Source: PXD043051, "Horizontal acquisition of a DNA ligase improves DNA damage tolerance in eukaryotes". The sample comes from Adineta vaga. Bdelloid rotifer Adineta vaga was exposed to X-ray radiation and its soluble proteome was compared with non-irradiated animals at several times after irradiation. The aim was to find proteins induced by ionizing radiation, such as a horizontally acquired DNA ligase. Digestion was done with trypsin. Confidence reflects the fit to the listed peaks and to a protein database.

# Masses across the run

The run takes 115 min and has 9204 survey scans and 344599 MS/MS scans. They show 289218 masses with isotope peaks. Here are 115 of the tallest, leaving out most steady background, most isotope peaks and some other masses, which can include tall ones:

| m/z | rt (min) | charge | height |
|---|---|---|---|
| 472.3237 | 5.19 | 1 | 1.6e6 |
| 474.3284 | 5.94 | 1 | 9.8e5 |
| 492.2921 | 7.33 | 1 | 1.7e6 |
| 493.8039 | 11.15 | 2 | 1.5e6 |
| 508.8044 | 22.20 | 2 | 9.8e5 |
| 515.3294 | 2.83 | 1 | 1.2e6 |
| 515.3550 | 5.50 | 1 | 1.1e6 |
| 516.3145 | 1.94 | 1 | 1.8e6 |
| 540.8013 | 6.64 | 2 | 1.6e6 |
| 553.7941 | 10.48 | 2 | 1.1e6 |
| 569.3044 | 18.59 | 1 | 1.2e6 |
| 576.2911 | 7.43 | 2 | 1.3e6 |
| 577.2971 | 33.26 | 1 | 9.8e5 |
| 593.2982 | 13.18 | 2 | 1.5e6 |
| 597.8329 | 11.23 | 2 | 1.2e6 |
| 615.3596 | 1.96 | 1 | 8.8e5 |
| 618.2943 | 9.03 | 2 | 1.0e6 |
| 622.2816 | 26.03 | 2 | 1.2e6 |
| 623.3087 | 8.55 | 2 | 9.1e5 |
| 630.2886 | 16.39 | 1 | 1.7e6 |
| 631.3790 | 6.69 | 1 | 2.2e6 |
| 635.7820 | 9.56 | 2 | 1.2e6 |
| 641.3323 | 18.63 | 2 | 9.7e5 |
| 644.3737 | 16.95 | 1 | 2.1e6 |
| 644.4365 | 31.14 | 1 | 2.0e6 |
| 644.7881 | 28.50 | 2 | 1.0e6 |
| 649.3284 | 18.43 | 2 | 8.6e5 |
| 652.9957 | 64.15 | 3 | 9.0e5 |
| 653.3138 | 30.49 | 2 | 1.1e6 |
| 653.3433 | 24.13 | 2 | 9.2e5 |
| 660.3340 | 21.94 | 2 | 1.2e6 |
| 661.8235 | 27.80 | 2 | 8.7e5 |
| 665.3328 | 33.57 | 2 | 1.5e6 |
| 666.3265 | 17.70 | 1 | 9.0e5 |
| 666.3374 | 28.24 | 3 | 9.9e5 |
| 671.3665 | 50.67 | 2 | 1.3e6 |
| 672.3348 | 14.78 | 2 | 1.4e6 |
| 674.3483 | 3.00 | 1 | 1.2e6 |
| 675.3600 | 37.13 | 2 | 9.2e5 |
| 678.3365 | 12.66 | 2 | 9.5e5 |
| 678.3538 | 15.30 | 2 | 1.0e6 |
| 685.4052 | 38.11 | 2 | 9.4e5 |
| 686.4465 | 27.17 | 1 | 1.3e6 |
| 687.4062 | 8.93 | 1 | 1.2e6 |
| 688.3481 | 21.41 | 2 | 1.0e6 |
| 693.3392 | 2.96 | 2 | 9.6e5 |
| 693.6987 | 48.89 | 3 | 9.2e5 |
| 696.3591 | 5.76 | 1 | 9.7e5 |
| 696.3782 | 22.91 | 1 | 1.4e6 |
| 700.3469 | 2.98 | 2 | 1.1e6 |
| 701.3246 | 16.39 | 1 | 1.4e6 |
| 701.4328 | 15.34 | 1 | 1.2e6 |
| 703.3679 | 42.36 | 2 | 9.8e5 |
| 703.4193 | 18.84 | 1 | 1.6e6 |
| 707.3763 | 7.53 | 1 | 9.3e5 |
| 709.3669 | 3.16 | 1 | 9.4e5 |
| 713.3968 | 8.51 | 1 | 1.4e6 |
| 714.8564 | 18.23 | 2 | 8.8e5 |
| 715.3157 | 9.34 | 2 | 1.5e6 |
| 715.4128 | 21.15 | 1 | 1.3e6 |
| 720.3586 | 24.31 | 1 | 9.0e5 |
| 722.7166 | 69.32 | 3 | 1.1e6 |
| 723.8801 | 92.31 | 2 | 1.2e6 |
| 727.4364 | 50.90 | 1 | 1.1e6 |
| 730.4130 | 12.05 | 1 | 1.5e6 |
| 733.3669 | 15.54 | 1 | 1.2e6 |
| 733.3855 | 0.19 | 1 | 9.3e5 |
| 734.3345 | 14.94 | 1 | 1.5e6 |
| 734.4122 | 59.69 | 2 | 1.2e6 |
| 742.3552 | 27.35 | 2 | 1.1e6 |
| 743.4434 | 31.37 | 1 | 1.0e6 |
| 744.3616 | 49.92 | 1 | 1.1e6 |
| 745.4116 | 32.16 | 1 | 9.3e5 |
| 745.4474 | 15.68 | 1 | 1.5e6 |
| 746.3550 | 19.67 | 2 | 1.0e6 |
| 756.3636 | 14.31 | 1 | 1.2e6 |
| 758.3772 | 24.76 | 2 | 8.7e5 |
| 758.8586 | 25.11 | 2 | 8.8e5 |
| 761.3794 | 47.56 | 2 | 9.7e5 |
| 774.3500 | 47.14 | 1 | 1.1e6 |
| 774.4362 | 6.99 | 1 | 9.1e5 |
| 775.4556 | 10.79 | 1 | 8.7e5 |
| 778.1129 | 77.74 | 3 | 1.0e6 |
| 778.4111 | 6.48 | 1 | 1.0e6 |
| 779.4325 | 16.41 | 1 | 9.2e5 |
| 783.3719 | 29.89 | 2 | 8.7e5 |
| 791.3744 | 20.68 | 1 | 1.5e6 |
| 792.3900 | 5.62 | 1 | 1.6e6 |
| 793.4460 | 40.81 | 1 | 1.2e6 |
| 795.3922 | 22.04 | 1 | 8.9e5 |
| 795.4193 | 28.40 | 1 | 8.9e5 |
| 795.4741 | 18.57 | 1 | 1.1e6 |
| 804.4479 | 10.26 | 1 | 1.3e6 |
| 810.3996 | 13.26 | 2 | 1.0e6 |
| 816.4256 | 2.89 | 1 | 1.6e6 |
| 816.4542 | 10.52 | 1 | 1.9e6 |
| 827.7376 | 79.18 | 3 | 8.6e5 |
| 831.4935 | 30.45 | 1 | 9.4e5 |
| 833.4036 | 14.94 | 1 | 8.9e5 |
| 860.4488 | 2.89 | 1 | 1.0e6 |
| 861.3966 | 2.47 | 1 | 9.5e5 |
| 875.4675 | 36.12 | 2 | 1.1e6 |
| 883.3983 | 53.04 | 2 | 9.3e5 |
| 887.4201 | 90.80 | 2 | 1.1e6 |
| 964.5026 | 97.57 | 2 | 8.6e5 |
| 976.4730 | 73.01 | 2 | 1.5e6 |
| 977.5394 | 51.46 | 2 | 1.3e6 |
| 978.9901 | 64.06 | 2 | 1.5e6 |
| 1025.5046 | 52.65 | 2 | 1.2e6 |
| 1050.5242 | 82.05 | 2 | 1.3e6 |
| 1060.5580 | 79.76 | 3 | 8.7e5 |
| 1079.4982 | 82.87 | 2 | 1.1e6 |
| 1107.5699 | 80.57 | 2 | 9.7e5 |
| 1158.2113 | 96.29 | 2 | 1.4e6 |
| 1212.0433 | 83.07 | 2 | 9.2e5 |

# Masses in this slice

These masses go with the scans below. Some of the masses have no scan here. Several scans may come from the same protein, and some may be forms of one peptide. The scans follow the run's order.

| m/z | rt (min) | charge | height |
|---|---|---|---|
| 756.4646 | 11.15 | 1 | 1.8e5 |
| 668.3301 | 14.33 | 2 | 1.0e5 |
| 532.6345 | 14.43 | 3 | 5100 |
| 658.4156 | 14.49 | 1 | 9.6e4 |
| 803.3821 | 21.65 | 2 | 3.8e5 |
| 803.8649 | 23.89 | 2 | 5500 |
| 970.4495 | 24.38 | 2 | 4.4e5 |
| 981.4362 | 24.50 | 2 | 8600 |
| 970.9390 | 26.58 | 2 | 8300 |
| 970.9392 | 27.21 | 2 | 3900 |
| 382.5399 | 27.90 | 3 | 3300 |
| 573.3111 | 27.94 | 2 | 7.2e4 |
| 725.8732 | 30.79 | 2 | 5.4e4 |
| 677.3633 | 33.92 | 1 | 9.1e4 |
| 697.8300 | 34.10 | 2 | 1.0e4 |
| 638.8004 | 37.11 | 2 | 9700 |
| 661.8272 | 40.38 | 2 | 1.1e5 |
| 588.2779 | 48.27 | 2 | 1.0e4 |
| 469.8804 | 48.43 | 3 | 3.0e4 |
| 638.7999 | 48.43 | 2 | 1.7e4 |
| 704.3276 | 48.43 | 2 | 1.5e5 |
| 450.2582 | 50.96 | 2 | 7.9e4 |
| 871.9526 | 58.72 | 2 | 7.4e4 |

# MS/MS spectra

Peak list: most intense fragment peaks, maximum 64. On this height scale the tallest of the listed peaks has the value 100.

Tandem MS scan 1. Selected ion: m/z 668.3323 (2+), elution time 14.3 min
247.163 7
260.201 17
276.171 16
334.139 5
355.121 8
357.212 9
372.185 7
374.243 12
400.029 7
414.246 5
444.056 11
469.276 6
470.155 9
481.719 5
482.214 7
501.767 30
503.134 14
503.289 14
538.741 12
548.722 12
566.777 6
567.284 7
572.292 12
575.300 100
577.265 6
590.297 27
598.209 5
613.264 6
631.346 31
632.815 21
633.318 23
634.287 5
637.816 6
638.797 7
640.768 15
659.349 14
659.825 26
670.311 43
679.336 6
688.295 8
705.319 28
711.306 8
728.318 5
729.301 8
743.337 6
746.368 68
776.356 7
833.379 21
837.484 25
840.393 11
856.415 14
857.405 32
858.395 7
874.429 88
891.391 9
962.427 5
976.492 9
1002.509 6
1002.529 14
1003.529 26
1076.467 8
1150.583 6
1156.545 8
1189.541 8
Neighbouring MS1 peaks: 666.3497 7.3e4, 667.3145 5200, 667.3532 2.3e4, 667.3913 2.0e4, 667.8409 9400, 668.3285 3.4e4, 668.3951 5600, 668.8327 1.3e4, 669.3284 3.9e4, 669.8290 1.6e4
Assignment: ADFKQDQENLK, confident
From: Sodium/potassium-transporting ATPase subunit alpha (EDS130_LOCUS7009, A0A813VFH9, Adineta ricciae)
Fragment matches: 575.300 y9++, 874.429 y7, 746.368 y6, 857.405 y7-NH3, 631.346 y5, 501.767 y8++, 705.319 b6, 590.297 b5, 659.825 parent-NH3++, 633.318 y10++ isotope, 632.815 y10++, 833.379 b7, 260.201 y2, 276.171 internal-FK, 856.415 y7-H2O, 1002.529 y8, 503.289 y4, 374.243 y3, 572.292 b5-H2O, 538.741 b9++, 357.212 y3-NH3, 1076.467 b9, 1189.541 b10, 688.295 b6-NH3, 566.777 y9-NH3++, 962.427 b8, 334.139 b3, 481.719 b8++

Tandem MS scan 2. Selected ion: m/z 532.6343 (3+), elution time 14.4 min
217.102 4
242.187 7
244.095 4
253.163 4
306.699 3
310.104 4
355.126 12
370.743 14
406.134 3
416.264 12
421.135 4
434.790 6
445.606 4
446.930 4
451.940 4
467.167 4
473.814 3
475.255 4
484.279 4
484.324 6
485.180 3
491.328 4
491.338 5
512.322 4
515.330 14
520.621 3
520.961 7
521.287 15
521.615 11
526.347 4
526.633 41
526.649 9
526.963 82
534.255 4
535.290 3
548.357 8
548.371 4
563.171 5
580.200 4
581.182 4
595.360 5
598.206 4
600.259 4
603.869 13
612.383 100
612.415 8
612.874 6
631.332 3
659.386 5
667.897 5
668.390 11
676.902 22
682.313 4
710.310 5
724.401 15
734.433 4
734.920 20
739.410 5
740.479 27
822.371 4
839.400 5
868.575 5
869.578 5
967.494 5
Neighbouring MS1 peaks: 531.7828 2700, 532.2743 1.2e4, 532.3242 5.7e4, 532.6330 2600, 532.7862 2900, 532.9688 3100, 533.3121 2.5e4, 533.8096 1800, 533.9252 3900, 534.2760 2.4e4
Assignment: QDQENLKKPVLQR, confident
From: Sodium/potassium-transporting ATPase subunit alpha (EDS130_LOCUS7009, A0A813VFH9, Adineta ricciae)
Fragment matches: 612.383 y5, 526.963 parent-NH3+++, 526.633 parent-H2O+++, 740.479 y6, 676.902 y11++, 370.743 y6++, 515.330 y4, 603.869 y10-H2O++, 355.126 b3-NH3, 416.264 y3, 668.390 y11-NH3++, 548.357 y9++, 242.187 internal-LK, 434.790 y7++, 612.874 y10++, 484.324 internal-NLKK, 667.897 y11-H2O++, 869.578 y7 isotope, 868.575 y7, 839.400 b7-NH3, 595.360 y5-NH3, 710.310 b6-H2O, 967.494 b8-NH3, 598.206 b5-NH3, 244.095 b2, 491.328 y8++, 306.699 y5++

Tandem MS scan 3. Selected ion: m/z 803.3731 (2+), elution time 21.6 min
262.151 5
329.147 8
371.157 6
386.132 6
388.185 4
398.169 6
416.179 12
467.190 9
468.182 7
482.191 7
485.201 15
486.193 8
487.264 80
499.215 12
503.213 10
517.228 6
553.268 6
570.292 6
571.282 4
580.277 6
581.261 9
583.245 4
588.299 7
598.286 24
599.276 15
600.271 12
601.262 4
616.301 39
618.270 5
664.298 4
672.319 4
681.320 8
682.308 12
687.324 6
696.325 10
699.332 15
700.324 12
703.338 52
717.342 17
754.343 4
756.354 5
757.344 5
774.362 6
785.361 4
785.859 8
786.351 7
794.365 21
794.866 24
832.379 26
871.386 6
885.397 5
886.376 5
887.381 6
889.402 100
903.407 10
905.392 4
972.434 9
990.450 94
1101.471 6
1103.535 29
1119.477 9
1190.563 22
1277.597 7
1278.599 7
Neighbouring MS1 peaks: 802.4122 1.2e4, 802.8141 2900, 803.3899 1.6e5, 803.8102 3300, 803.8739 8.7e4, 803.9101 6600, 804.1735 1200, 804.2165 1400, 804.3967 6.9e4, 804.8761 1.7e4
Assignment: VDNSSLTGESEPQSR, confident
From: Sodium/potassium-transporting ATPase subunit alpha (EDS130_LOCUS7009, A0A813VFH9, Adineta ricciae)
Fragment matches: 889.402 y8, 487.264 y4, 703.338 y6, 616.301 b6, 1103.535 y10, 832.379 y7, 598.286 b6-H2O, 794.866 parent-NH3++, 1190.563 y11, 794.365 parent-H2O++, 717.342 b7, 699.332 b7-H2O, 485.201 b5-H2O, 700.324 b7-NH3, 416.179 b4, 903.407 b9, 503.213 b5, 696.325 y13++, 972.434 b10-H2O, 1119.477 b11, 329.147 b3, 1278.599 y12 isotope, 1277.597 y12, 588.299 a6, 1101.471 b11-H2O, 871.386 y8-H2O, 398.169 b4-H2O, 774.362 b8, 687.324 y13-H2O++, 886.376 b9-NH3, 885.397 b9-H2O, 756.354 b8-H2O, 262.151 y2, 757.344 b8-NH3, 388.185 a4

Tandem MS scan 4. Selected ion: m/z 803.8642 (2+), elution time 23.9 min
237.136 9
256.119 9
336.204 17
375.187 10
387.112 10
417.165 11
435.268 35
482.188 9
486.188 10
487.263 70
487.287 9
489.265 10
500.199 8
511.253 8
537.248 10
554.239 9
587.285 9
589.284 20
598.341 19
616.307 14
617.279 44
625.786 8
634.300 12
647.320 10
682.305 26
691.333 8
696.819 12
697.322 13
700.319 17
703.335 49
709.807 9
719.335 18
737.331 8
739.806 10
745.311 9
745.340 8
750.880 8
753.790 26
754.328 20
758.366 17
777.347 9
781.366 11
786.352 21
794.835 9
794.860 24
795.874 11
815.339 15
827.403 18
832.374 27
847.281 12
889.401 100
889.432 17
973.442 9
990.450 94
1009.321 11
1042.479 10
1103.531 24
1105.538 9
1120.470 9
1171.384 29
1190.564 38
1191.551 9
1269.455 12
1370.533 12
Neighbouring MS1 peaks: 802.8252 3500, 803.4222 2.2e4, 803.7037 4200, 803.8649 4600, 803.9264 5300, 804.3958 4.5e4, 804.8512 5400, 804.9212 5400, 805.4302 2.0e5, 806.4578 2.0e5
Relative to scan 3, the neutral mass is about 0.98 Da heavier. Shared peaks include that scan's y4, y6, y7, y8, y10 and y11. Shifted by that mass, divided by the ion's charge: that scan's b4 to 417.165, b6 to 617.279, b11 to 1120.470, y13++ to 696.819.
Assignment: VDN(deam)SSLTGESEPQSR, probable
From: Sodium/potassium-transporting ATPase subunit alpha (EDS130_LOCUS7009, A0A813VFH9, Adineta ricciae)
Fragment matches: 889.401 y8, 990.450 y9, 487.263 y4, 703.335 y6, 617.279 b6, 1190.564 y11, 832.374 y7, 794.860 parent-H2O++, 1103.531 y10, 589.284 a6, 754.328 y14++, 700.319 b7-H2O, 616.307 y5, 697.322 y13++ isotope, 696.819 y13++, 417.165 b4, 486.188 b5-H2O, 1120.470 b11

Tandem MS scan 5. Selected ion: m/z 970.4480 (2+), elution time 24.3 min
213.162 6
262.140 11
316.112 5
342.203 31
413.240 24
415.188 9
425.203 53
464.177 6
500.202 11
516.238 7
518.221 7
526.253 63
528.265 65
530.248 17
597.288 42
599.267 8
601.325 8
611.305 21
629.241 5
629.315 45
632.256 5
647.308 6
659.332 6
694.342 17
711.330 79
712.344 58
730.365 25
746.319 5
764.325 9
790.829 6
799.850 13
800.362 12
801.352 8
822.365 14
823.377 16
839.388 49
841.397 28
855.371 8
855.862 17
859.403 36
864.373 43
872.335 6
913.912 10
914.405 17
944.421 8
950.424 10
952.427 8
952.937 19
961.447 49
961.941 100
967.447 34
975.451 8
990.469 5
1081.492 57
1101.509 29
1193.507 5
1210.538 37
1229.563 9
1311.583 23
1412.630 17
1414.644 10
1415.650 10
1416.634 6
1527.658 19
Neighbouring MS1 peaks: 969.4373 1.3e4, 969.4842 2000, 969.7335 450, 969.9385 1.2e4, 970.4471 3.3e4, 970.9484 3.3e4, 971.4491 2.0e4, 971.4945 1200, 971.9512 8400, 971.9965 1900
Assignment: IVEADTTENQQNATYDK, confident
From: Sodium/potassium-transporting ATPase subunit alpha (EDS130_LOCUS7009, A0A813VFH9, Adineta ricciae)
Fragment matches: 961.941 parent-NH3++, 711.330 y6, 528.265 b5, 526.253 y4, 1081.492 y9, 425.203 y3, 839.388 y7, 961.447 parent-H2O++, 629.315 b6, 864.373 y15++, 597.288 y5, 1210.538 y10, 859.403 b8, 967.447 y8, 342.203 b3, 1101.509 b10, 841.397 b8-H2O, 730.365 b7, 413.240 b4, 1311.583 y11, 611.305 b6-H2O, 1527.658 y13, 1412.630 y12, 855.862 y15-NH3++, 822.365 y7-NH3, 799.850 y14++, 262.140 y2, 913.912 y16++, 1415.650 b13 isotope, 1414.644 b13, 950.424 y8-NH3, 1229.563 b11, 764.325 y13++, 855.371 y15-H2O++, 213.162 b2, 1193.507 y10-NH3, 316.112 internal-EAD

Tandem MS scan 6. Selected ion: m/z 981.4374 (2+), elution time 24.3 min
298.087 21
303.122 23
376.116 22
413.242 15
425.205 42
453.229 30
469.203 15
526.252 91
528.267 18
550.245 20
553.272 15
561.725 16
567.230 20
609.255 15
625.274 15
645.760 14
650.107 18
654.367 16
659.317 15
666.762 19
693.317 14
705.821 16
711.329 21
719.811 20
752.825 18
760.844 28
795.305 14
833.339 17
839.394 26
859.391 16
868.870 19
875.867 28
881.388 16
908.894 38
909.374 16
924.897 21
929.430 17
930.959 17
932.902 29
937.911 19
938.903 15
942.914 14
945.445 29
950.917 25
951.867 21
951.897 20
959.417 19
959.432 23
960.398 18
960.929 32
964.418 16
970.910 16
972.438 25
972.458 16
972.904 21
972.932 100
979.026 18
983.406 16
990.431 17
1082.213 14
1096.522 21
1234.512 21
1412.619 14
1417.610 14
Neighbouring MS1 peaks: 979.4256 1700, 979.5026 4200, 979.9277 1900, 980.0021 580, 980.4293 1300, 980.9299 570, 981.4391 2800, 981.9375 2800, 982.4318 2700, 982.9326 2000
Relative to scan 5, this peptide measures about 21.98 Da heavier. Recurring here: that scan's b4, y3, y4, y6, y7 and y12. Moved by the same mass, divided by the ion's charge: that scan's b5 to 550.245, b8 to 881.388, y16++ to 924.897.
Assignment: IVEADTTENQQNATYDK and a sodium ion in place of a proton (+21.982 Da), position not fixed by the fragments, probable
From: Sodium/potassium-transporting ATPase subunit alpha (EDS130_LOCUS7009, A0A813VFH9, Adineta ricciae)
Fragment matches: 972.932 parent-NH3++, 526.252 y4, 425.205 y3, 839.394 y7, 972.438 parent-H2O++, 1234.512 b11-NH3, 924.897 y16++, 711.329 y6, 550.245 b5, 881.388 b8, 413.242 b4, 1412.619 y12, 693.317 y6-H2O

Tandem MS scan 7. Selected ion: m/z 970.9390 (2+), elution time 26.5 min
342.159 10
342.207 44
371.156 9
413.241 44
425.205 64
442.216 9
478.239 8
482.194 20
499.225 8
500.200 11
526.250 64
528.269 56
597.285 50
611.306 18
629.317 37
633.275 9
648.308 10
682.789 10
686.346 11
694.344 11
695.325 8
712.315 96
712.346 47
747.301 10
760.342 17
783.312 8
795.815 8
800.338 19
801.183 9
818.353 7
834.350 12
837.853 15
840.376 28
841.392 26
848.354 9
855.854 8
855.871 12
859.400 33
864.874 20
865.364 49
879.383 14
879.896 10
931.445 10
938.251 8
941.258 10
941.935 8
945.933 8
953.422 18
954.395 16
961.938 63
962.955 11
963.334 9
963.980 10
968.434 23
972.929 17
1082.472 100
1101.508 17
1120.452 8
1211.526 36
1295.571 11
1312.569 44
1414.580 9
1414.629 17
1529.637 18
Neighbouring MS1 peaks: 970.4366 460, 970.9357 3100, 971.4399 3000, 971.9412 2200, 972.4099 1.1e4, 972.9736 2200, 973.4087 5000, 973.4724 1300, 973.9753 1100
Compared with scan 5, this peptide measures about 0.98 Da heavier. The peaks in common include that scan's b4, b5, b6, b8, b10, y3, y4 and y5. Moved by the same mass: scan 5's y6 to 712.315, y7 to 840.376, y8 to 968.434, y9 to 1082.472, y10 to 1211.526.
Assignment: IVEADTTENQQN(deam)ATYDK, confident
From: Sodium/potassium-transporting ATPase subunit alpha (EDS130_LOCUS7009, A0A813VFH9, Adineta ricciae)
Fragment matches: 1082.472 y9, 712.315 y6, 526.250 y4, 425.205 y3, 961.938 parent-H2O++, 528.269 b5, 597.285 y5, 712.346 b7-H2O, 342.207 b3, 413.241 b4, 1312.569 y11, 629.317 b6, 1211.526 y10, 859.400 b8, 840.376 y7, 841.392 b8-H2O, 968.434 y8, 864.874 y15++, 800.338 y14++, 611.306 b6-H2O, 1101.508 b10, 855.854 y15-H2O++

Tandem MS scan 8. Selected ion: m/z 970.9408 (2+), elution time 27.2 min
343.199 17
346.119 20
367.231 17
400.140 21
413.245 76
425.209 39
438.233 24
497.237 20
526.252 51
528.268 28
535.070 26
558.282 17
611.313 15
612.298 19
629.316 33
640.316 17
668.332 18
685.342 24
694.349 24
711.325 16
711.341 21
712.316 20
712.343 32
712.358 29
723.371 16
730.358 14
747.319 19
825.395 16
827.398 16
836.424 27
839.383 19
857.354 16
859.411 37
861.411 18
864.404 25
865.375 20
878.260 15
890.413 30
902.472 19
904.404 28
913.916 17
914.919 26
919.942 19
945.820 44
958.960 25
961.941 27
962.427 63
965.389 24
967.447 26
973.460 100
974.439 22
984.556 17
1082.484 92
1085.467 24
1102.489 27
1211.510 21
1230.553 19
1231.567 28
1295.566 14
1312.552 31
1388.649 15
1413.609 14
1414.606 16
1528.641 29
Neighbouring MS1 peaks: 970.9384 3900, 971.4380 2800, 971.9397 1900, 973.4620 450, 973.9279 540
The same precursor as scan 7. A modification may sit on another residue here, which would move the fragments between the two sites. Recurring here: that scan's b5, b6, b8, y3, y4, y9, y10 and y11.
Assignment: IVEADTTEN(deam)QQNATYDK, probable
From: Sodium/potassium-transporting ATPase subunit alpha (EDS130_LOCUS7009, A0A813VFH9, Adineta ricciae)
Fragment matches: 1082.484 y9, 413.245 b4, 962.427 parent-NH3++, 526.252 y4, 425.209 y3, 859.411 b8, 629.316 b6, 1312.552 y11, 712.358 b7-H2O, 1528.641 y13, 528.268 b5, 1231.567 b11 isotope, 961.941 parent-H2O++, 1102.489 b10, 967.447 y8, 1085.467 b10-NH3, 974.439 b9, 1211.510 y10, 839.383 y7, 1230.553 b11, 711.325 y6, 1414.606 y12 isotope, 611.313 b6-H2O, 1413.609 y12, 730.358 b7

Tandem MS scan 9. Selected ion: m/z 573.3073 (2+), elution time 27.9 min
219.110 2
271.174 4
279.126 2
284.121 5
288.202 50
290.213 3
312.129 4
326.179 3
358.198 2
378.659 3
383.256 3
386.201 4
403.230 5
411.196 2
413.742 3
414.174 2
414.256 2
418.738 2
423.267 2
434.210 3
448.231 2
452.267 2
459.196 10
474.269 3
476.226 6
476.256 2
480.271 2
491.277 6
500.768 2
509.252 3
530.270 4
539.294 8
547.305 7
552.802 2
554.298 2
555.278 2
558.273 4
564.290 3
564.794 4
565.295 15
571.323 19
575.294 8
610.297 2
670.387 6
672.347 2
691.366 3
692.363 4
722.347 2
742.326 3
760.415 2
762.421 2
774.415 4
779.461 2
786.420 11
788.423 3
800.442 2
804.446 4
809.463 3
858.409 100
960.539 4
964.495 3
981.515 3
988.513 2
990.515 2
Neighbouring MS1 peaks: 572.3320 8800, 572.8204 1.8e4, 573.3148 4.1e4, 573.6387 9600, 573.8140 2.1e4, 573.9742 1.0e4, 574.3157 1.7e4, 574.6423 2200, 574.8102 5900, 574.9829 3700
Assignment: FGDRVPADIR, confident
From: Sodium/potassium-transporting ATPase subunit alpha (EDS130_LOCUS7009, A0A813VFH9, Adineta ricciae)
Fragment matches: 858.409 b8, 288.202 y2, 571.323 y5, 459.196 b4-NH3, 575.294 b5, 476.226 b4, 670.387 y6, 403.230 y3, 271.174 y2-NH3, 558.273 b5-NH3, 564.794 parent-NH3++, 386.201 y3-NH3, 981.515 y9-NH3, 413.742 y7++, 809.463 y7-NH3, 474.269 y4, 554.298 y5-NH3, 672.347 b6, 448.231 a4

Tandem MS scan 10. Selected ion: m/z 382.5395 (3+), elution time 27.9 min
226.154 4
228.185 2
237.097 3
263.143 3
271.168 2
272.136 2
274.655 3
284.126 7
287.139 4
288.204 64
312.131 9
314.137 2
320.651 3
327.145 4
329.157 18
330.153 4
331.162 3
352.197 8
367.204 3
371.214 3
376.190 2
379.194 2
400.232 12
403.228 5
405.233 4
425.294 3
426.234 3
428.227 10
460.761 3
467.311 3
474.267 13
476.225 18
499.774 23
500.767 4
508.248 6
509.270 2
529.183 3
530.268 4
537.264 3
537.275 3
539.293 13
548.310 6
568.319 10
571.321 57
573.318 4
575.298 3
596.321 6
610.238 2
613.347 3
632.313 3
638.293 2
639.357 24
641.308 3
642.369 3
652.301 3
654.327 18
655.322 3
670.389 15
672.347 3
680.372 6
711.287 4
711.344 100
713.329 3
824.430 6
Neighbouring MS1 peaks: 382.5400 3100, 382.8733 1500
Same neutral mass as scan 9, in a different charge state and at about the same time. Recurring here: that scan's b4, b5, b6, y2, y3, y4, y5 and y6.
Assignment: FGDRVPADIR, confident
From: Sodium/potassium-transporting ATPase subunit alpha (EDS130_LOCUS7009, A0A813VFH9, Adineta ricciae)
Fragment matches: 288.204 y2, 571.321 y5, 499.774 y9++, 476.225 b4, 329.157 internal-GDR, 670.389 y6, 474.267 y4, 428.227 internal-GDRV, 284.126 internal-PAD, 403.228 y3, 405.233 y7-NH3++, 575.298 b5, 655.322 b6-NH3, 672.347 b6

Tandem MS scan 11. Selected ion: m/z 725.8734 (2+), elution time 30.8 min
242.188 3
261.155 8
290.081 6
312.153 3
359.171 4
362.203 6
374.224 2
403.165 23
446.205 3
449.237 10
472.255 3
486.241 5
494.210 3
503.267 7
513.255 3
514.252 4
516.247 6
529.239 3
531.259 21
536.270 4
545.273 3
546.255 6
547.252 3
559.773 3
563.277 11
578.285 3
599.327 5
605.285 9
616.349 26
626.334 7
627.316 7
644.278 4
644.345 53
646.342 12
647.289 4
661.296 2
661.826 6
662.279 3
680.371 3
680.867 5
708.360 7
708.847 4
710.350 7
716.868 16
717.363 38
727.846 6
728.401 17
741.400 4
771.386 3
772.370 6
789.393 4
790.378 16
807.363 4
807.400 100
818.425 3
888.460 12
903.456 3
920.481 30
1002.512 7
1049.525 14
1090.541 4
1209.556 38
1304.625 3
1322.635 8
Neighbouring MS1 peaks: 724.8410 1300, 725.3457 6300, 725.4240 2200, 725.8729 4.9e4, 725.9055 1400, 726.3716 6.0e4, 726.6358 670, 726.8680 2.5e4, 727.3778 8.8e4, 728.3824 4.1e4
Assignment: KIC(cam)ELPFNSTNK, possible; KIC(cam)EIPFNSTNK, possible
I/L variants: identical fragment masses.
From: Sodium/potassium-transporting ATPase subunit alpha (EDS130_LOCUS7009, A0A813VFH9, Adineta ricciae)
Fragment matches, assuming the first: 807.400 y7, 644.345 b5, 717.363 parent-NH3++, 1209.556 y10, 920.481 y8, 616.349 a5, 403.165 internal-IC(cam)E, 531.259 b4, 790.378 y7-NH3, 716.868 parent-H2O++, 1049.525 y9, 888.460 b7, 563.277 y5, 449.237 y4, 605.285 y10++, 261.155 y2, 1322.635 y11, 503.267 a4, 710.350 y6, 626.334 b5-H2O, 627.316 b5-NH3, 1002.512 b8, 516.247 internal-IC(cam)EL, 546.255 y5-NH3, 290.081 internal-C(cam)E, 362.203 y3, 661.826 y11++, 789.393 y7-H2O, 741.400 b6, 359.171 internal-PFN, 536.270 b9-H2O++, 547.252 internal-PFNST, 1304.625 b11, 545.273 b9++, 446.205 internal-PFNS, 242.188 b2, 472.255 internal-LPFN, 513.255 b4-H2O, 903.456 y8-NH3, 374.224 a3, 661.296 internal-PFNSTN

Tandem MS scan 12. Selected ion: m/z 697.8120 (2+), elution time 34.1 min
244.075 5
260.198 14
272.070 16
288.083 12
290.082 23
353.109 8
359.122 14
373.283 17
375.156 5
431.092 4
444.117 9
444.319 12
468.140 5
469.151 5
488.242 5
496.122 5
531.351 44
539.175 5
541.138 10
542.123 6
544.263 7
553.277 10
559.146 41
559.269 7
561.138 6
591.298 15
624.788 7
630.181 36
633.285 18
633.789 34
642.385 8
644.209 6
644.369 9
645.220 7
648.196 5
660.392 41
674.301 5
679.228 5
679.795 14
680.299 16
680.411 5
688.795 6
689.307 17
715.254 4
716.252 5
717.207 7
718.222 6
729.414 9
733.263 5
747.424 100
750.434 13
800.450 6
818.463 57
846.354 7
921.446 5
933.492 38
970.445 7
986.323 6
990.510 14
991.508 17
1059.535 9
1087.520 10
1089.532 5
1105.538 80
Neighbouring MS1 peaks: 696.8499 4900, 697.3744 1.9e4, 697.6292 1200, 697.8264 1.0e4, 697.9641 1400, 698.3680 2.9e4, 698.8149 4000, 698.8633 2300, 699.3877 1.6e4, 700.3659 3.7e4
Assignment: EC(cam)N(deam)GDASESALLK, confident
From: Sodium/potassium-transporting ATPase subunit alpha (EDS130_LOCUS7009, A0A813VFH9, Adineta ricciae)
Fragment matches: 747.424 y7, 1105.538 y11, 818.463 y8, 531.351 y5, 559.146 b5-H2O, 660.392 y6, 933.492 y9, 630.181 b6-H2O, 290.082 b2, 633.285 y12++, 373.283 y3, 689.307 parent-NH3++, 991.508 y10 isotope, 272.070 b2-H2O, 359.122 internal-N(deam)GDA, 990.510 y10, 260.198 y2, 288.083 internal-N(deam)GD, 444.319 y4, 553.277 y11++, 1087.520 y11-H2O, 729.414 y7-H2O, 444.117 b4-H2O, 642.385 y6-H2O, 717.207 b7-H2O, 544.263 y11-H2O++, 800.450 y8-H2O, 688.795 parent-H2O++, 648.196 b6

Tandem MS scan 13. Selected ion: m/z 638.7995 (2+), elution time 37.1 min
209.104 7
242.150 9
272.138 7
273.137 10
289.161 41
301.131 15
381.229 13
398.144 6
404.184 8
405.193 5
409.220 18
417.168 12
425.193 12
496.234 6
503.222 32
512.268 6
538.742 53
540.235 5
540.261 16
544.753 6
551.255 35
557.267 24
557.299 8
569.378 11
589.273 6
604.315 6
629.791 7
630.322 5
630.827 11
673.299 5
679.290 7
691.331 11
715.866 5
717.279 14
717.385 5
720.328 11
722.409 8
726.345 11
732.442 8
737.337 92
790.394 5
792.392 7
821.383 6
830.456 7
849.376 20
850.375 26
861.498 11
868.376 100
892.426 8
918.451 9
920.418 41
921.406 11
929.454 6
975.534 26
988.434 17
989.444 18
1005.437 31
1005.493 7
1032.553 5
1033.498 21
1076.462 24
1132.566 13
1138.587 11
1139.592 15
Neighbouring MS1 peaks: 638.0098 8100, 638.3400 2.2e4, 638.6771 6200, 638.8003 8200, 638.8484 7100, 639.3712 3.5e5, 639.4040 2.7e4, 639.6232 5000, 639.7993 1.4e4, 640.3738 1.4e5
Assignment: TVAHMWFDNR, confident
From: Sodium/potassium-transporting ATPase subunit alpha (EDS130_LOCUS7009, A0A813VFH9, Adineta ricciae)
Fragment matches: 868.376 y6, 737.337 y5, 538.742 y8++, 289.161 y2, 551.255 y4, 503.222 y7++, 1005.437 y7, 850.375 y6-H2O, 1076.462 y8, 409.220 b4, 989.444 b8 isotope, 988.434 b8, 540.261 b5, 726.345 b6, 404.184 y3, 629.791 parent-H2O++, 272.138 y2-NH3, 209.104 internal-AH, 512.268 a5

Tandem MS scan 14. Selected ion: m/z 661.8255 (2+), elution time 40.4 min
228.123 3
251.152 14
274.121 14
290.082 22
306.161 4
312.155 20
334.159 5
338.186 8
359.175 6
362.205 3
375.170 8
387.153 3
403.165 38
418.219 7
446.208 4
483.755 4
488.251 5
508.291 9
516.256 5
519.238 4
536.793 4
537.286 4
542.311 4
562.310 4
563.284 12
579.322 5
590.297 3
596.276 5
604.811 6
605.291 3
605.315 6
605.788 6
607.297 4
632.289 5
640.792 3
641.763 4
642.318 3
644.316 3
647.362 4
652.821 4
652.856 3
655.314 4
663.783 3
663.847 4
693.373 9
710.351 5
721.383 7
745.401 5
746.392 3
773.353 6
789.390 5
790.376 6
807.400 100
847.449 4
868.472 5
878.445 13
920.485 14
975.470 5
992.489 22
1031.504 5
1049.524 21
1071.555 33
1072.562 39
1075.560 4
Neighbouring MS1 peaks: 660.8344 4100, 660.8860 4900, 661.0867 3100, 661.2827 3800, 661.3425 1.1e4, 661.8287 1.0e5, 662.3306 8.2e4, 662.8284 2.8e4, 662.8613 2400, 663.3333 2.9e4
Assignment: IC(cam)ELPFNSTNK, possible; IC(cam)EIPFNSTNK, possible
I/L variants: identical fragment masses.
From: Sodium/potassium-transporting ATPase subunit alpha (EDS130_LOCUS7009, A0A813VFH9, Adineta ricciae)
Fragment matches, assuming the first: 807.400 y7, 403.165 b3, 290.082 internal-C(cam)E, 1049.524 y9, 920.485 y8, 274.121 b2, 563.284 y5, 375.170 a3, 790.376 y7-NH3, 359.175 internal-PFN, 516.256 b4, 596.276 y10-H2O++, 789.390 y7-H2O, 1031.504 y9-H2O, 710.351 y6, 652.821 parent-H2O++, 362.205 y3, 605.291 y10++

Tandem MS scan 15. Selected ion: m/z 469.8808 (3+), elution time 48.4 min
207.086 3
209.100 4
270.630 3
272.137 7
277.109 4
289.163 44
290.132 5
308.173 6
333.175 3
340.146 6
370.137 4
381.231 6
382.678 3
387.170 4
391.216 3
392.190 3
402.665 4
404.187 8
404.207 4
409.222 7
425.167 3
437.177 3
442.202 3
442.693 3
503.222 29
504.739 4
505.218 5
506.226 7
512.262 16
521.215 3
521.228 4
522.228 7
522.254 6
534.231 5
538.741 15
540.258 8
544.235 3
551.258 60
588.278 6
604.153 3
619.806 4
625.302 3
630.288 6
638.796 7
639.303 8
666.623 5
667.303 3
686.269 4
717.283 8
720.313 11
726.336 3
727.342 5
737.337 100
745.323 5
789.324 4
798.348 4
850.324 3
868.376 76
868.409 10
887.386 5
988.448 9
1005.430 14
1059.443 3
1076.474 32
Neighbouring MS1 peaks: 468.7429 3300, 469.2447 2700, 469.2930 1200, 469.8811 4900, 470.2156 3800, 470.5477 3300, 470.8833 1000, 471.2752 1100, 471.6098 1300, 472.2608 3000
Relative to scan 13, the neutral mass is about 131.04 Da heavier. Recurring here: scan 13's y3, y4, y5, y6, y7, y7++, y8 and y8++. Shifted by that mass: scan 13's b4 to 540.258 (b5 here).
Assignment: MTVAHMWFDNR, confident
From: Sodium/potassium-transporting ATPase subunit alpha (EDS130_LOCUS7009, A0A813VFH9, Adineta ricciae)
Fragment matches: 737.337 y5, 868.376 y6, 551.258 y4, 289.163 y2, 1076.474 y8, 503.222 y7++, 512.262 a5, 538.741 y8++, 1005.430 y7, 720.313 y5-NH3, 404.187 y3, 639.303 y10++ isotope, 540.258 b5, 638.796 y10++, 409.222 internal-TVAH, 272.137 y2-NH3, 340.146 internal-AHM, 522.254 b5-H2O, 630.288 y10-NH3++, 588.278 y9++, 308.173 internal-VAH, 534.231 y4-NH3, 270.630 b5++, 1059.443 y8-NH3

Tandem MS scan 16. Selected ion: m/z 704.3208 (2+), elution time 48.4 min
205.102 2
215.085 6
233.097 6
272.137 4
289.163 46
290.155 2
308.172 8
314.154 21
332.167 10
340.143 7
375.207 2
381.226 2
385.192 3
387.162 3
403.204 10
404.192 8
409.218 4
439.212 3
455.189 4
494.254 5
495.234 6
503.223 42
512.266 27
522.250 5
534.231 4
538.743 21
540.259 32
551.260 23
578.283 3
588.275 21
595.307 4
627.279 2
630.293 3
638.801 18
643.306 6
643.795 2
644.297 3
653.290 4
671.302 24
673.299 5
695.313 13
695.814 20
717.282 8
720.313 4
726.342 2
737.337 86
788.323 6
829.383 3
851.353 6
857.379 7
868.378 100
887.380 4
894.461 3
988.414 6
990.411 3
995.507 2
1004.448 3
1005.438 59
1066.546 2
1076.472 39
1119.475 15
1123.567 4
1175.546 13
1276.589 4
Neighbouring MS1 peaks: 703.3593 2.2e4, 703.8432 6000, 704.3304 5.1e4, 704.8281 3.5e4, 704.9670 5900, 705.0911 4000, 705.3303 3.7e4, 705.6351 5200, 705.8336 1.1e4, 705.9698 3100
The same neutral mass as scan 15, in a different charge state and at about the same time. Shared peaks include that scan's y5, y6, y7, y7++, y8, y8++, y9++ and y10++.
Assignment: MTVAHMWFDNR, confident
From: Sodium/potassium-transporting ATPase subunit alpha (EDS130_LOCUS7009, A0A813VFH9, Adineta ricciae)
Fragment matches: 868.378 y6, 737.337 y5, 1005.438 y7, 289.163 y2, 503.223 y7++, 1076.472 y8, 540.259 b5, 512.266 a5, 671.302 b6, 551.260 y4, 314.154 b3-H2O, 538.743 y8++, 588.275 y9++, 695.814 parent-NH3++, 638.801 y10++, 1119.475 b9, 695.313 parent-H2O++, 1175.546 y9, 332.167 b3, 403.204 b4, 404.192 y3, 308.172 internal-VAH, 340.143 internal-AHM, 857.379 b7, 643.306 a6, 215.085 b2-H2O, 851.353 y6-NH3, 233.097 b2, 988.414 y7-NH3, 522.250 b5-H2O, 272.137 y2-NH3, 409.218 internal-TVAH, 720.313 y5-NH3, 534.231 y4-NH3, 653.290 b6-H2O, 455.189 internal-HMW, 1276.589 y10, 439.212 internal-VAHM, 1004.448 b8, 385.192 b4-H2O, 630.293 y10-NH3++, 829.383 a7, 387.162 y3-NH3, 205.102 a2, 375.207 a4

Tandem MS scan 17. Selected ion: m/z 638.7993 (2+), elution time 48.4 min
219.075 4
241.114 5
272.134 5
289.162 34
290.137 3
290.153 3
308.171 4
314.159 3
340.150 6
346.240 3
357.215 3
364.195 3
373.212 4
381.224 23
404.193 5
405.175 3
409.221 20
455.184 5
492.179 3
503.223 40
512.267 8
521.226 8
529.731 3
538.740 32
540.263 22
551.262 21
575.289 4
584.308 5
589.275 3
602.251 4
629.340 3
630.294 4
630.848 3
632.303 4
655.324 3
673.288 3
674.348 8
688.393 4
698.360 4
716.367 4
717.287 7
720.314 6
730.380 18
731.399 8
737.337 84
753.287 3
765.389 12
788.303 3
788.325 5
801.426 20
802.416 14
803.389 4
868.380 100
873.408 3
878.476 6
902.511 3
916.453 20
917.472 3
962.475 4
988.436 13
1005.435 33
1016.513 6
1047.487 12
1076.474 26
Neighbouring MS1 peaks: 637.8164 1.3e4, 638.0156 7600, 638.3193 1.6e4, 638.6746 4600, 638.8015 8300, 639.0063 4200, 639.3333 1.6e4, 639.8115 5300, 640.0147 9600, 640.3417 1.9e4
Same precursor as scan 13, but 11 min later. Shared peaks include scan 13's y3, y4, y5, y6, y7, y7++, y8 and y8++.
Assignment: TVAHMWFDNR, confident
From: Sodium/potassium-transporting ATPase subunit alpha (EDS130_LOCUS7009, A0A813VFH9, Adineta ricciae)
Fragment matches: 868.380 y6, 737.337 y5, 503.223 y7++, 289.162 y2, 1005.435 y7, 538.740 y8++, 1076.474 y8, 381.224 a4, 540.263 b5, 551.262 y4, 409.221 b4, 988.436 b8, 512.267 a5, 720.314 y5-NH3, 404.193 y3, 455.184 internal-HMW, 272.134 y2-NH3, 602.251 internal-HMWF, 308.171 internal-VAH, 873.408 b7, 529.731 y8-H2O++

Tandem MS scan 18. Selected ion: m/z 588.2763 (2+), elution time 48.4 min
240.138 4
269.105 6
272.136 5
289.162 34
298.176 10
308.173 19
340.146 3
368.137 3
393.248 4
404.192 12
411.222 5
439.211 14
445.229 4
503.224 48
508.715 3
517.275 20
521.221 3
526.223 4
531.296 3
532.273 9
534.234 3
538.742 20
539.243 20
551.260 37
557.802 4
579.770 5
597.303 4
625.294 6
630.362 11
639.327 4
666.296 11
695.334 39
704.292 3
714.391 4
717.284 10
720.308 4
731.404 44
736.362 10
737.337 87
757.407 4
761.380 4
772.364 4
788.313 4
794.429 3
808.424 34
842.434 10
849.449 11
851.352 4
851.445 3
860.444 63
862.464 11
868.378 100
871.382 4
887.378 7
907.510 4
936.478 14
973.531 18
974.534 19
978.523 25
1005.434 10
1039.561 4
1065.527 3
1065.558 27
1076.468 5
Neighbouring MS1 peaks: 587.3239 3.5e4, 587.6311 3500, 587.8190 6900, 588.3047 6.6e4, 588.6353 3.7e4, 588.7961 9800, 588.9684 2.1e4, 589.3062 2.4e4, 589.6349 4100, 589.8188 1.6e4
Against scan 17, the neutral mass is about 101.05 Da lighter. Shared peaks include that scan's y3, y4, y5, y6, y7, y7++, y8 and y8++. Shifted by that mass: that scan's b4 to 308.173 (b3 here), b5 to 439.211 (b4 here), b7 to 772.364 (b6 here), b8 to 887.378 (b7 here).
Assignment: VAHMWFDNR, confident
From: Sodium/potassium-transporting ATPase subunit alpha (EDS130_LOCUS7009, A0A813VFH9, Adineta ricciae)
Fragment matches: 868.378 y6, 737.337 y5, 503.224 y7++, 551.260 y4, 289.162 y2, 539.243 y8++ isotope, 538.742 y8++, 308.173 b3, 439.211 b4, 404.192 y3, 1005.434 y7, 887.378 b7, 269.105 internal-HM, 625.294 b5, 272.136 y2-NH3, 1076.468 y8, 579.770 parent-NH3++, 720.308 y5-NH3, 772.364 b6, 526.223 internal-AHMW, 851.352 y6-NH3, 340.146 internal-AHM, 534.234 y4-NH3

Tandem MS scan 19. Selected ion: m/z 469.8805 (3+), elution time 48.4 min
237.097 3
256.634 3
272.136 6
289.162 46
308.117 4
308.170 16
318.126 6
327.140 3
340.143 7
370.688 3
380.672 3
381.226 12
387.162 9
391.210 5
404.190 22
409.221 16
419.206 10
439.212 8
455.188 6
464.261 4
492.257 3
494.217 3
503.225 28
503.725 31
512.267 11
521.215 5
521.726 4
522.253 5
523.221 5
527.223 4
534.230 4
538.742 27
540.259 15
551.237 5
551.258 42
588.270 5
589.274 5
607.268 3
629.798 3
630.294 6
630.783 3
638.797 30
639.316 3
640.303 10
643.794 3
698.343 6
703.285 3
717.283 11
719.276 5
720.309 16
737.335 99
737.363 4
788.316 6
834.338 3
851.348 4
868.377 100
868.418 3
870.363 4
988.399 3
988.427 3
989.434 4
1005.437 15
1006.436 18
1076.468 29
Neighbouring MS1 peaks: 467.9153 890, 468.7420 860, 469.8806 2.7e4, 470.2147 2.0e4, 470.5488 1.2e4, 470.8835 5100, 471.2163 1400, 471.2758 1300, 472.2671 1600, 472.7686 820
The same precursor as scan 15 and at about the same time. Recurring here: scan 15's y5, y6, y7, y7++, y8, y8++, y9++ and y10++.
Assignment: MTVAHMWFDNR, confident
From: Sodium/potassium-transporting ATPase subunit alpha (EDS130_LOCUS7009, A0A813VFH9, Adineta ricciae)
Fragment matches: 868.377 y6, 737.335 y5, 289.162 y2, 551.258 y4, 503.725 y7++ isotope, 638.797 y10++, 1076.468 y8, 503.225 y7++, 538.742 y8++, 404.190 y3, 1006.436 y7 isotope, 720.309 y5-NH3, 308.170 internal-VAH, 409.221 internal-TVAH, 1005.437 y7, 540.259 b5, 512.267 a5, 387.162 y3-NH3, 439.212 internal-VAHM, 340.143 internal-AHM, 455.188 internal-HMW, 318.126 internal-MW, 272.136 y2-NH3, 588.270 y9++, 551.237 b9-H2O++, 522.253 b5-H2O, 851.348 y6-NH3, 534.230 y4-NH3, 629.798 y10-H2O++, 494.217 y7-H2O++, 988.399 y7-NH3

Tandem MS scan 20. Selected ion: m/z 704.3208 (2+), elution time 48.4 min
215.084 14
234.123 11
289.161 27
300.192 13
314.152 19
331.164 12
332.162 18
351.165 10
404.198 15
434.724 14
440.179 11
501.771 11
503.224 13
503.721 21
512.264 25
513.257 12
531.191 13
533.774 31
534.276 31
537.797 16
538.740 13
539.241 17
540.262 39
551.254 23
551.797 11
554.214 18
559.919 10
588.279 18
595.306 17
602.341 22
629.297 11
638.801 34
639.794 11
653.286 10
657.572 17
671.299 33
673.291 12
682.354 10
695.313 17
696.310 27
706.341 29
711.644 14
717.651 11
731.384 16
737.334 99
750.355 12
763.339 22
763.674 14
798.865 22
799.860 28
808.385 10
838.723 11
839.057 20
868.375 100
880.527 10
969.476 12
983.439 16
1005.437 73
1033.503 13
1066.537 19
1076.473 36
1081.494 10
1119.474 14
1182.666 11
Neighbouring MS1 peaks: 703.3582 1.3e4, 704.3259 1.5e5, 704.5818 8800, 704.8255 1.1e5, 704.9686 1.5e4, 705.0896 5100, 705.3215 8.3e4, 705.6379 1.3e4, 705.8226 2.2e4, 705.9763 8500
The same precursor as scan 16 and at about the same time. Shared peaks include scan 16's y5, y6, y7, y7++, y8, y8++, y9++ and y10++.
Assignment: MTVAHMWFDNR, confident
From: Sodium/potassium-transporting ATPase subunit alpha (EDS130_LOCUS7009, A0A813VFH9, Adineta ricciae)
Fragment matches: 868.375 y6, 737.334 y5, 1005.437 y7, 540.262 b5, 1076.473 y8, 638.801 y10++, 671.299 b6, 289.161 y2, 512.264 a5, 551.254 y4, 314.152 b3-H2O, 588.279 y9++, 332.162 b3, 539.241 y8++ isotope, 695.313 parent-H2O++, 215.084 b2-H2O, 1119.474 b9, 538.740 y8++, 503.224 y7++, 653.286 b6-H2O
Probable second peptide in the scan: SVIILHAC(cam)AHNPTGC(cam)DPTHEQWIR [z=4] - 300.192 b3, 602.341 y4, 731.384 y5, 1066.537 y8

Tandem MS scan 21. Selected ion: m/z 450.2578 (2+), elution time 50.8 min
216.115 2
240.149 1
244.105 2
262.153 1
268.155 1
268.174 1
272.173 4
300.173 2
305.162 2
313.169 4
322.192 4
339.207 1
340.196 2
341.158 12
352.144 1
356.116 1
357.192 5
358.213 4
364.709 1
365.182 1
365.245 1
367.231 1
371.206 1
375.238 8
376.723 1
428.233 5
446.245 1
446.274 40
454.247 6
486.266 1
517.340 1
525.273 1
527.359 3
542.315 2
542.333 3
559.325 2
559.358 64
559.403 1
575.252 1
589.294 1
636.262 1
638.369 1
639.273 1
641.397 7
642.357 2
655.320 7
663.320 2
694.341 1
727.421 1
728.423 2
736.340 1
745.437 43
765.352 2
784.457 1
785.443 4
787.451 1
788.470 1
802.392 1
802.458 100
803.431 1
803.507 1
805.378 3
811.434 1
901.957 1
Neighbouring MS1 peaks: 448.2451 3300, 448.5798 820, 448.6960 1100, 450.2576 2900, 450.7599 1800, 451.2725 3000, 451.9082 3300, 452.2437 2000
Assignment: PGWLALSR, confident
From: Sodium/potassium-transporting ATPase subunit alpha (EDS130_LOCUS7009, A0A813VFH9, Adineta ricciae)
Fragment matches: 802.458 y7, 559.358 y5, 745.437 y6, 446.274 y4, 341.158 b3, 375.238 y3, 454.247 b4, 428.233 internal-GWLA, 357.192 internal-GWL, 313.169 a3, 785.443 y7-NH3, 358.213 y3-NH3, 542.333 y5-NH3, 300.173 internal-WL, 784.457 y7-H2O, 364.709 y6-NH3++, 638.369 b6, 371.206 internal-WLA, 262.153 y2, 727.421 y6-H2O

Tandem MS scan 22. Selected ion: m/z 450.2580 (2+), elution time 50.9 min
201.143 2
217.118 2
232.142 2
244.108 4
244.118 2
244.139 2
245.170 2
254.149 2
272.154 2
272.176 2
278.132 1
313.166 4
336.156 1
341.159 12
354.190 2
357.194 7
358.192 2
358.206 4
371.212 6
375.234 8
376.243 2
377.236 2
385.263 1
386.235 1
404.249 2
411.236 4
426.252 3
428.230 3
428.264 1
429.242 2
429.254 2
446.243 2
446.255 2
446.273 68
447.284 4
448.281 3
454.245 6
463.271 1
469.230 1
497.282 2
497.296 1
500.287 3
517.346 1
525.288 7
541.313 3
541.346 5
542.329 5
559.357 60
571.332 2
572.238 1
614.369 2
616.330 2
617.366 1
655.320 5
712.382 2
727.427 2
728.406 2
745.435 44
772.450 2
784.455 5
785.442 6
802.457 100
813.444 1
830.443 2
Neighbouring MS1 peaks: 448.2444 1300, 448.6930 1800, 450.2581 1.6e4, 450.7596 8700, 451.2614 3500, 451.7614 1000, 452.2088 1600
Same precursor as scan 21 and at about the same time. The peaks in common include that scan's b3, b4, y3, y4, y5, y6 and y7.
Assignment: PGWLALSR, confident
From: Sodium/potassium-transporting ATPase subunit alpha (EDS130_LOCUS7009, A0A813VFH9, Adineta ricciae)
Fragment matches: 802.457 y7, 446.273 y4, 559.357 y5, 745.435 y6, 341.159 b3, 375.234 y3, 357.194 internal-GWL, 525.288 b5, 454.245 b4, 541.346 y5-H2O, 542.329 y5-NH3, 784.455 y7-H2O, 313.166 a3, 358.206 y3-NH3, 244.108 internal-GW, 426.252 a4, 428.230 internal-GWLA, 429.242 y4-NH3, 244.139 y2-H2O, 727.427 y6-H2O, 728.406 y6-NH3, 428.264 y4-H2O

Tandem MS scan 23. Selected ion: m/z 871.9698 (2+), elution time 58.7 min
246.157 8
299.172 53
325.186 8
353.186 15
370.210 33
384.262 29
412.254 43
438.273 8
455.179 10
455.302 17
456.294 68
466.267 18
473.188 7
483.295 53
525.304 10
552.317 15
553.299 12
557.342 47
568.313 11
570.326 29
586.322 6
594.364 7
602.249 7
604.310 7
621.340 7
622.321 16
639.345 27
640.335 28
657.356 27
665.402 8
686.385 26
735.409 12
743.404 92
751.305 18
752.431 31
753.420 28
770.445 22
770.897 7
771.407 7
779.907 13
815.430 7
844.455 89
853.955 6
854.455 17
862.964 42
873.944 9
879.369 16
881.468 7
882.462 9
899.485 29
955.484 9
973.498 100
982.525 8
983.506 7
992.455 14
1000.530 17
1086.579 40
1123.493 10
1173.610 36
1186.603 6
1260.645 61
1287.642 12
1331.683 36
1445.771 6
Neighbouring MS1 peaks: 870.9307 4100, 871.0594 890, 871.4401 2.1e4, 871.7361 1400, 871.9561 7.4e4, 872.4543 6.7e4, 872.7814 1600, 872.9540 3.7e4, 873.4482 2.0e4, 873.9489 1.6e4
Assignment: IANLASSLETGETPIAR, confident
From: Sodium/potassium-transporting ATPase subunit alpha (EDS130_LOCUS7009, A0A813VFH9, Adineta ricciae) (or a close relative)
Fragment matches: 973.498 y9, 743.404 y7, 844.455 y8, 456.294 y4, 1260.645 y12, 483.295 b5, 299.172 b3, 557.342 y5, 412.254 b4, 862.964 parent-H2O++, 1086.579 y10, 1173.610 y11, 1331.683 y13, 370.210 internal-ANLA, 752.431 b8-H2O, 570.326 b6, 384.262 a4, 899.485 b9, 640.335 b7-NH3, 753.420 b8-NH3, 657.356 b7, 639.345 b7-H2O, 686.385 y6, 770.445 b8, 466.267 b5-NH3, 455.302 a5, 1000.530 b10, 622.321 y12-NH3++, 552.317 b6-H2O, 779.907 y15++, 553.299 b6-NH3, 1287.642 b13, 882.462 b9-NH3, 955.484 y9-H2O, 982.525 b10-H2O, 246.157 y2, 881.468 b9-H2O, 983.506 b10-NH3, 815.430 y16++, 770.897 y15-H2O++, 1186.603 b12
Probable second peptide in the scan: EIDDFMIQEDGTDSK [z=2] - 473.188 b4, 879.369 y8, 992.455 y9, 1123.493 y10

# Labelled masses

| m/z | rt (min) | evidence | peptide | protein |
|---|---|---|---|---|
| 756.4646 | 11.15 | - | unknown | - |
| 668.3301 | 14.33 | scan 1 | ADFKQDQENLK | Sodium/potassium-transporting ATPase subunit alpha (A0A813VFH9) |
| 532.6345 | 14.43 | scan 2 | QDQENLKKPVLQR | Sodium/potassium-transporting ATPase subunit alpha (A0A813VFH9) |
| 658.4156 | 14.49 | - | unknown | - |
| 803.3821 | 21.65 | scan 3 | VDNSSLTGESEPQSR | Sodium/potassium-transporting ATPase subunit alpha (A0A813VFH9) |
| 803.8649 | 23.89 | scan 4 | VDN(deam)SSLTGESEPQSR | Sodium/potassium-transporting ATPase subunit alpha (A0A813VFH9) |
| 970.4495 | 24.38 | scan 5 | IVEADTTENQQNATYDK | Sodium/potassium-transporting ATPase subunit alpha (A0A813VFH9) |
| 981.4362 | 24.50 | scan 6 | IVEADTTENQQNATYDK + a sodium ion in place of a proton (+21.982 Da) (site open) | Sodium/potassium-transporting ATPase subunit alpha (A0A813VFH9) |
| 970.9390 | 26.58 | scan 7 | IVEADTTENQQN(deam)ATYDK | Sodium/potassium-transporting ATPase subunit alpha (A0A813VFH9) |
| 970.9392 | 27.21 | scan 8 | IVEADTTEN(deam)QQNATYDK | Sodium/potassium-transporting ATPase subunit alpha (A0A813VFH9) |
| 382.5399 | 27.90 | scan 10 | FGDRVPADIR | Sodium/potassium-transporting ATPase subunit alpha (A0A813VFH9) |
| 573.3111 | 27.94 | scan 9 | FGDRVPADIR | Sodium/potassium-transporting ATPase subunit alpha (A0A813VFH9) |
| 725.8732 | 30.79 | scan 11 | KIC(cam)ELPFNSTNK (I or L uncertain) | Sodium/potassium-transporting ATPase subunit alpha (A0A813VFH9) |
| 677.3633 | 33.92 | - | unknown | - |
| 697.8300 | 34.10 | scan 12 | EC(cam)N(deam)GDASESALLK | Sodium/potassium-transporting ATPase subunit alpha (A0A813VFH9) |
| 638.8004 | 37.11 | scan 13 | TVAHMWFDNR | Sodium/potassium-transporting ATPase subunit alpha (A0A813VFH9) |
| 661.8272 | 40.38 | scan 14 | IC(cam)ELPFNSTNK (I or L uncertain) | Sodium/potassium-transporting ATPase subunit alpha (A0A813VFH9) |
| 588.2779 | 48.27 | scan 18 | VAHMWFDNR | Sodium/potassium-transporting ATPase subunit alpha (A0A813VFH9) |
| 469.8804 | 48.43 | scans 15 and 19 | MTVAHMWFDNR | Sodium/potassium-transporting ATPase subunit alpha (A0A813VFH9) |
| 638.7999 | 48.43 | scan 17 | TVAHMWFDNR | Sodium/potassium-transporting ATPase subunit alpha (A0A813VFH9) |
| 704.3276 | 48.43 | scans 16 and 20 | MTVAHMWFDNR | Sodium/potassium-transporting ATPase subunit alpha (A0A813VFH9) |
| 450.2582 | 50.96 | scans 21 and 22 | PGWLALSR | Sodium/potassium-transporting ATPase subunit alpha (A0A813VFH9) |
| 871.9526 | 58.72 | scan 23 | IANLASSLETGETPIAR | Sodium/potassium-transporting ATPase subunit alpha (A0A813VFH9) (or a close relative) |

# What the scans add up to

- Scans 1, 2, 3, 4, 5, 6, 7, 8, 9, 10, 11, 12, 13, 14, 15, 16, 17, 18, 19, 20, 21, 22 and 23: 13 peptides of Sodium/potassium-transporting ATPase subunit alpha (EDS130_LOCUS7009, A0A813VFH9, Adineta ricciae). These scans cover residues 180-189, 198-212, 255-271, 371-398, 401-408, 416-445 and 463-474 of its 1009 residues. 1 of the peptides could also come from a close relative.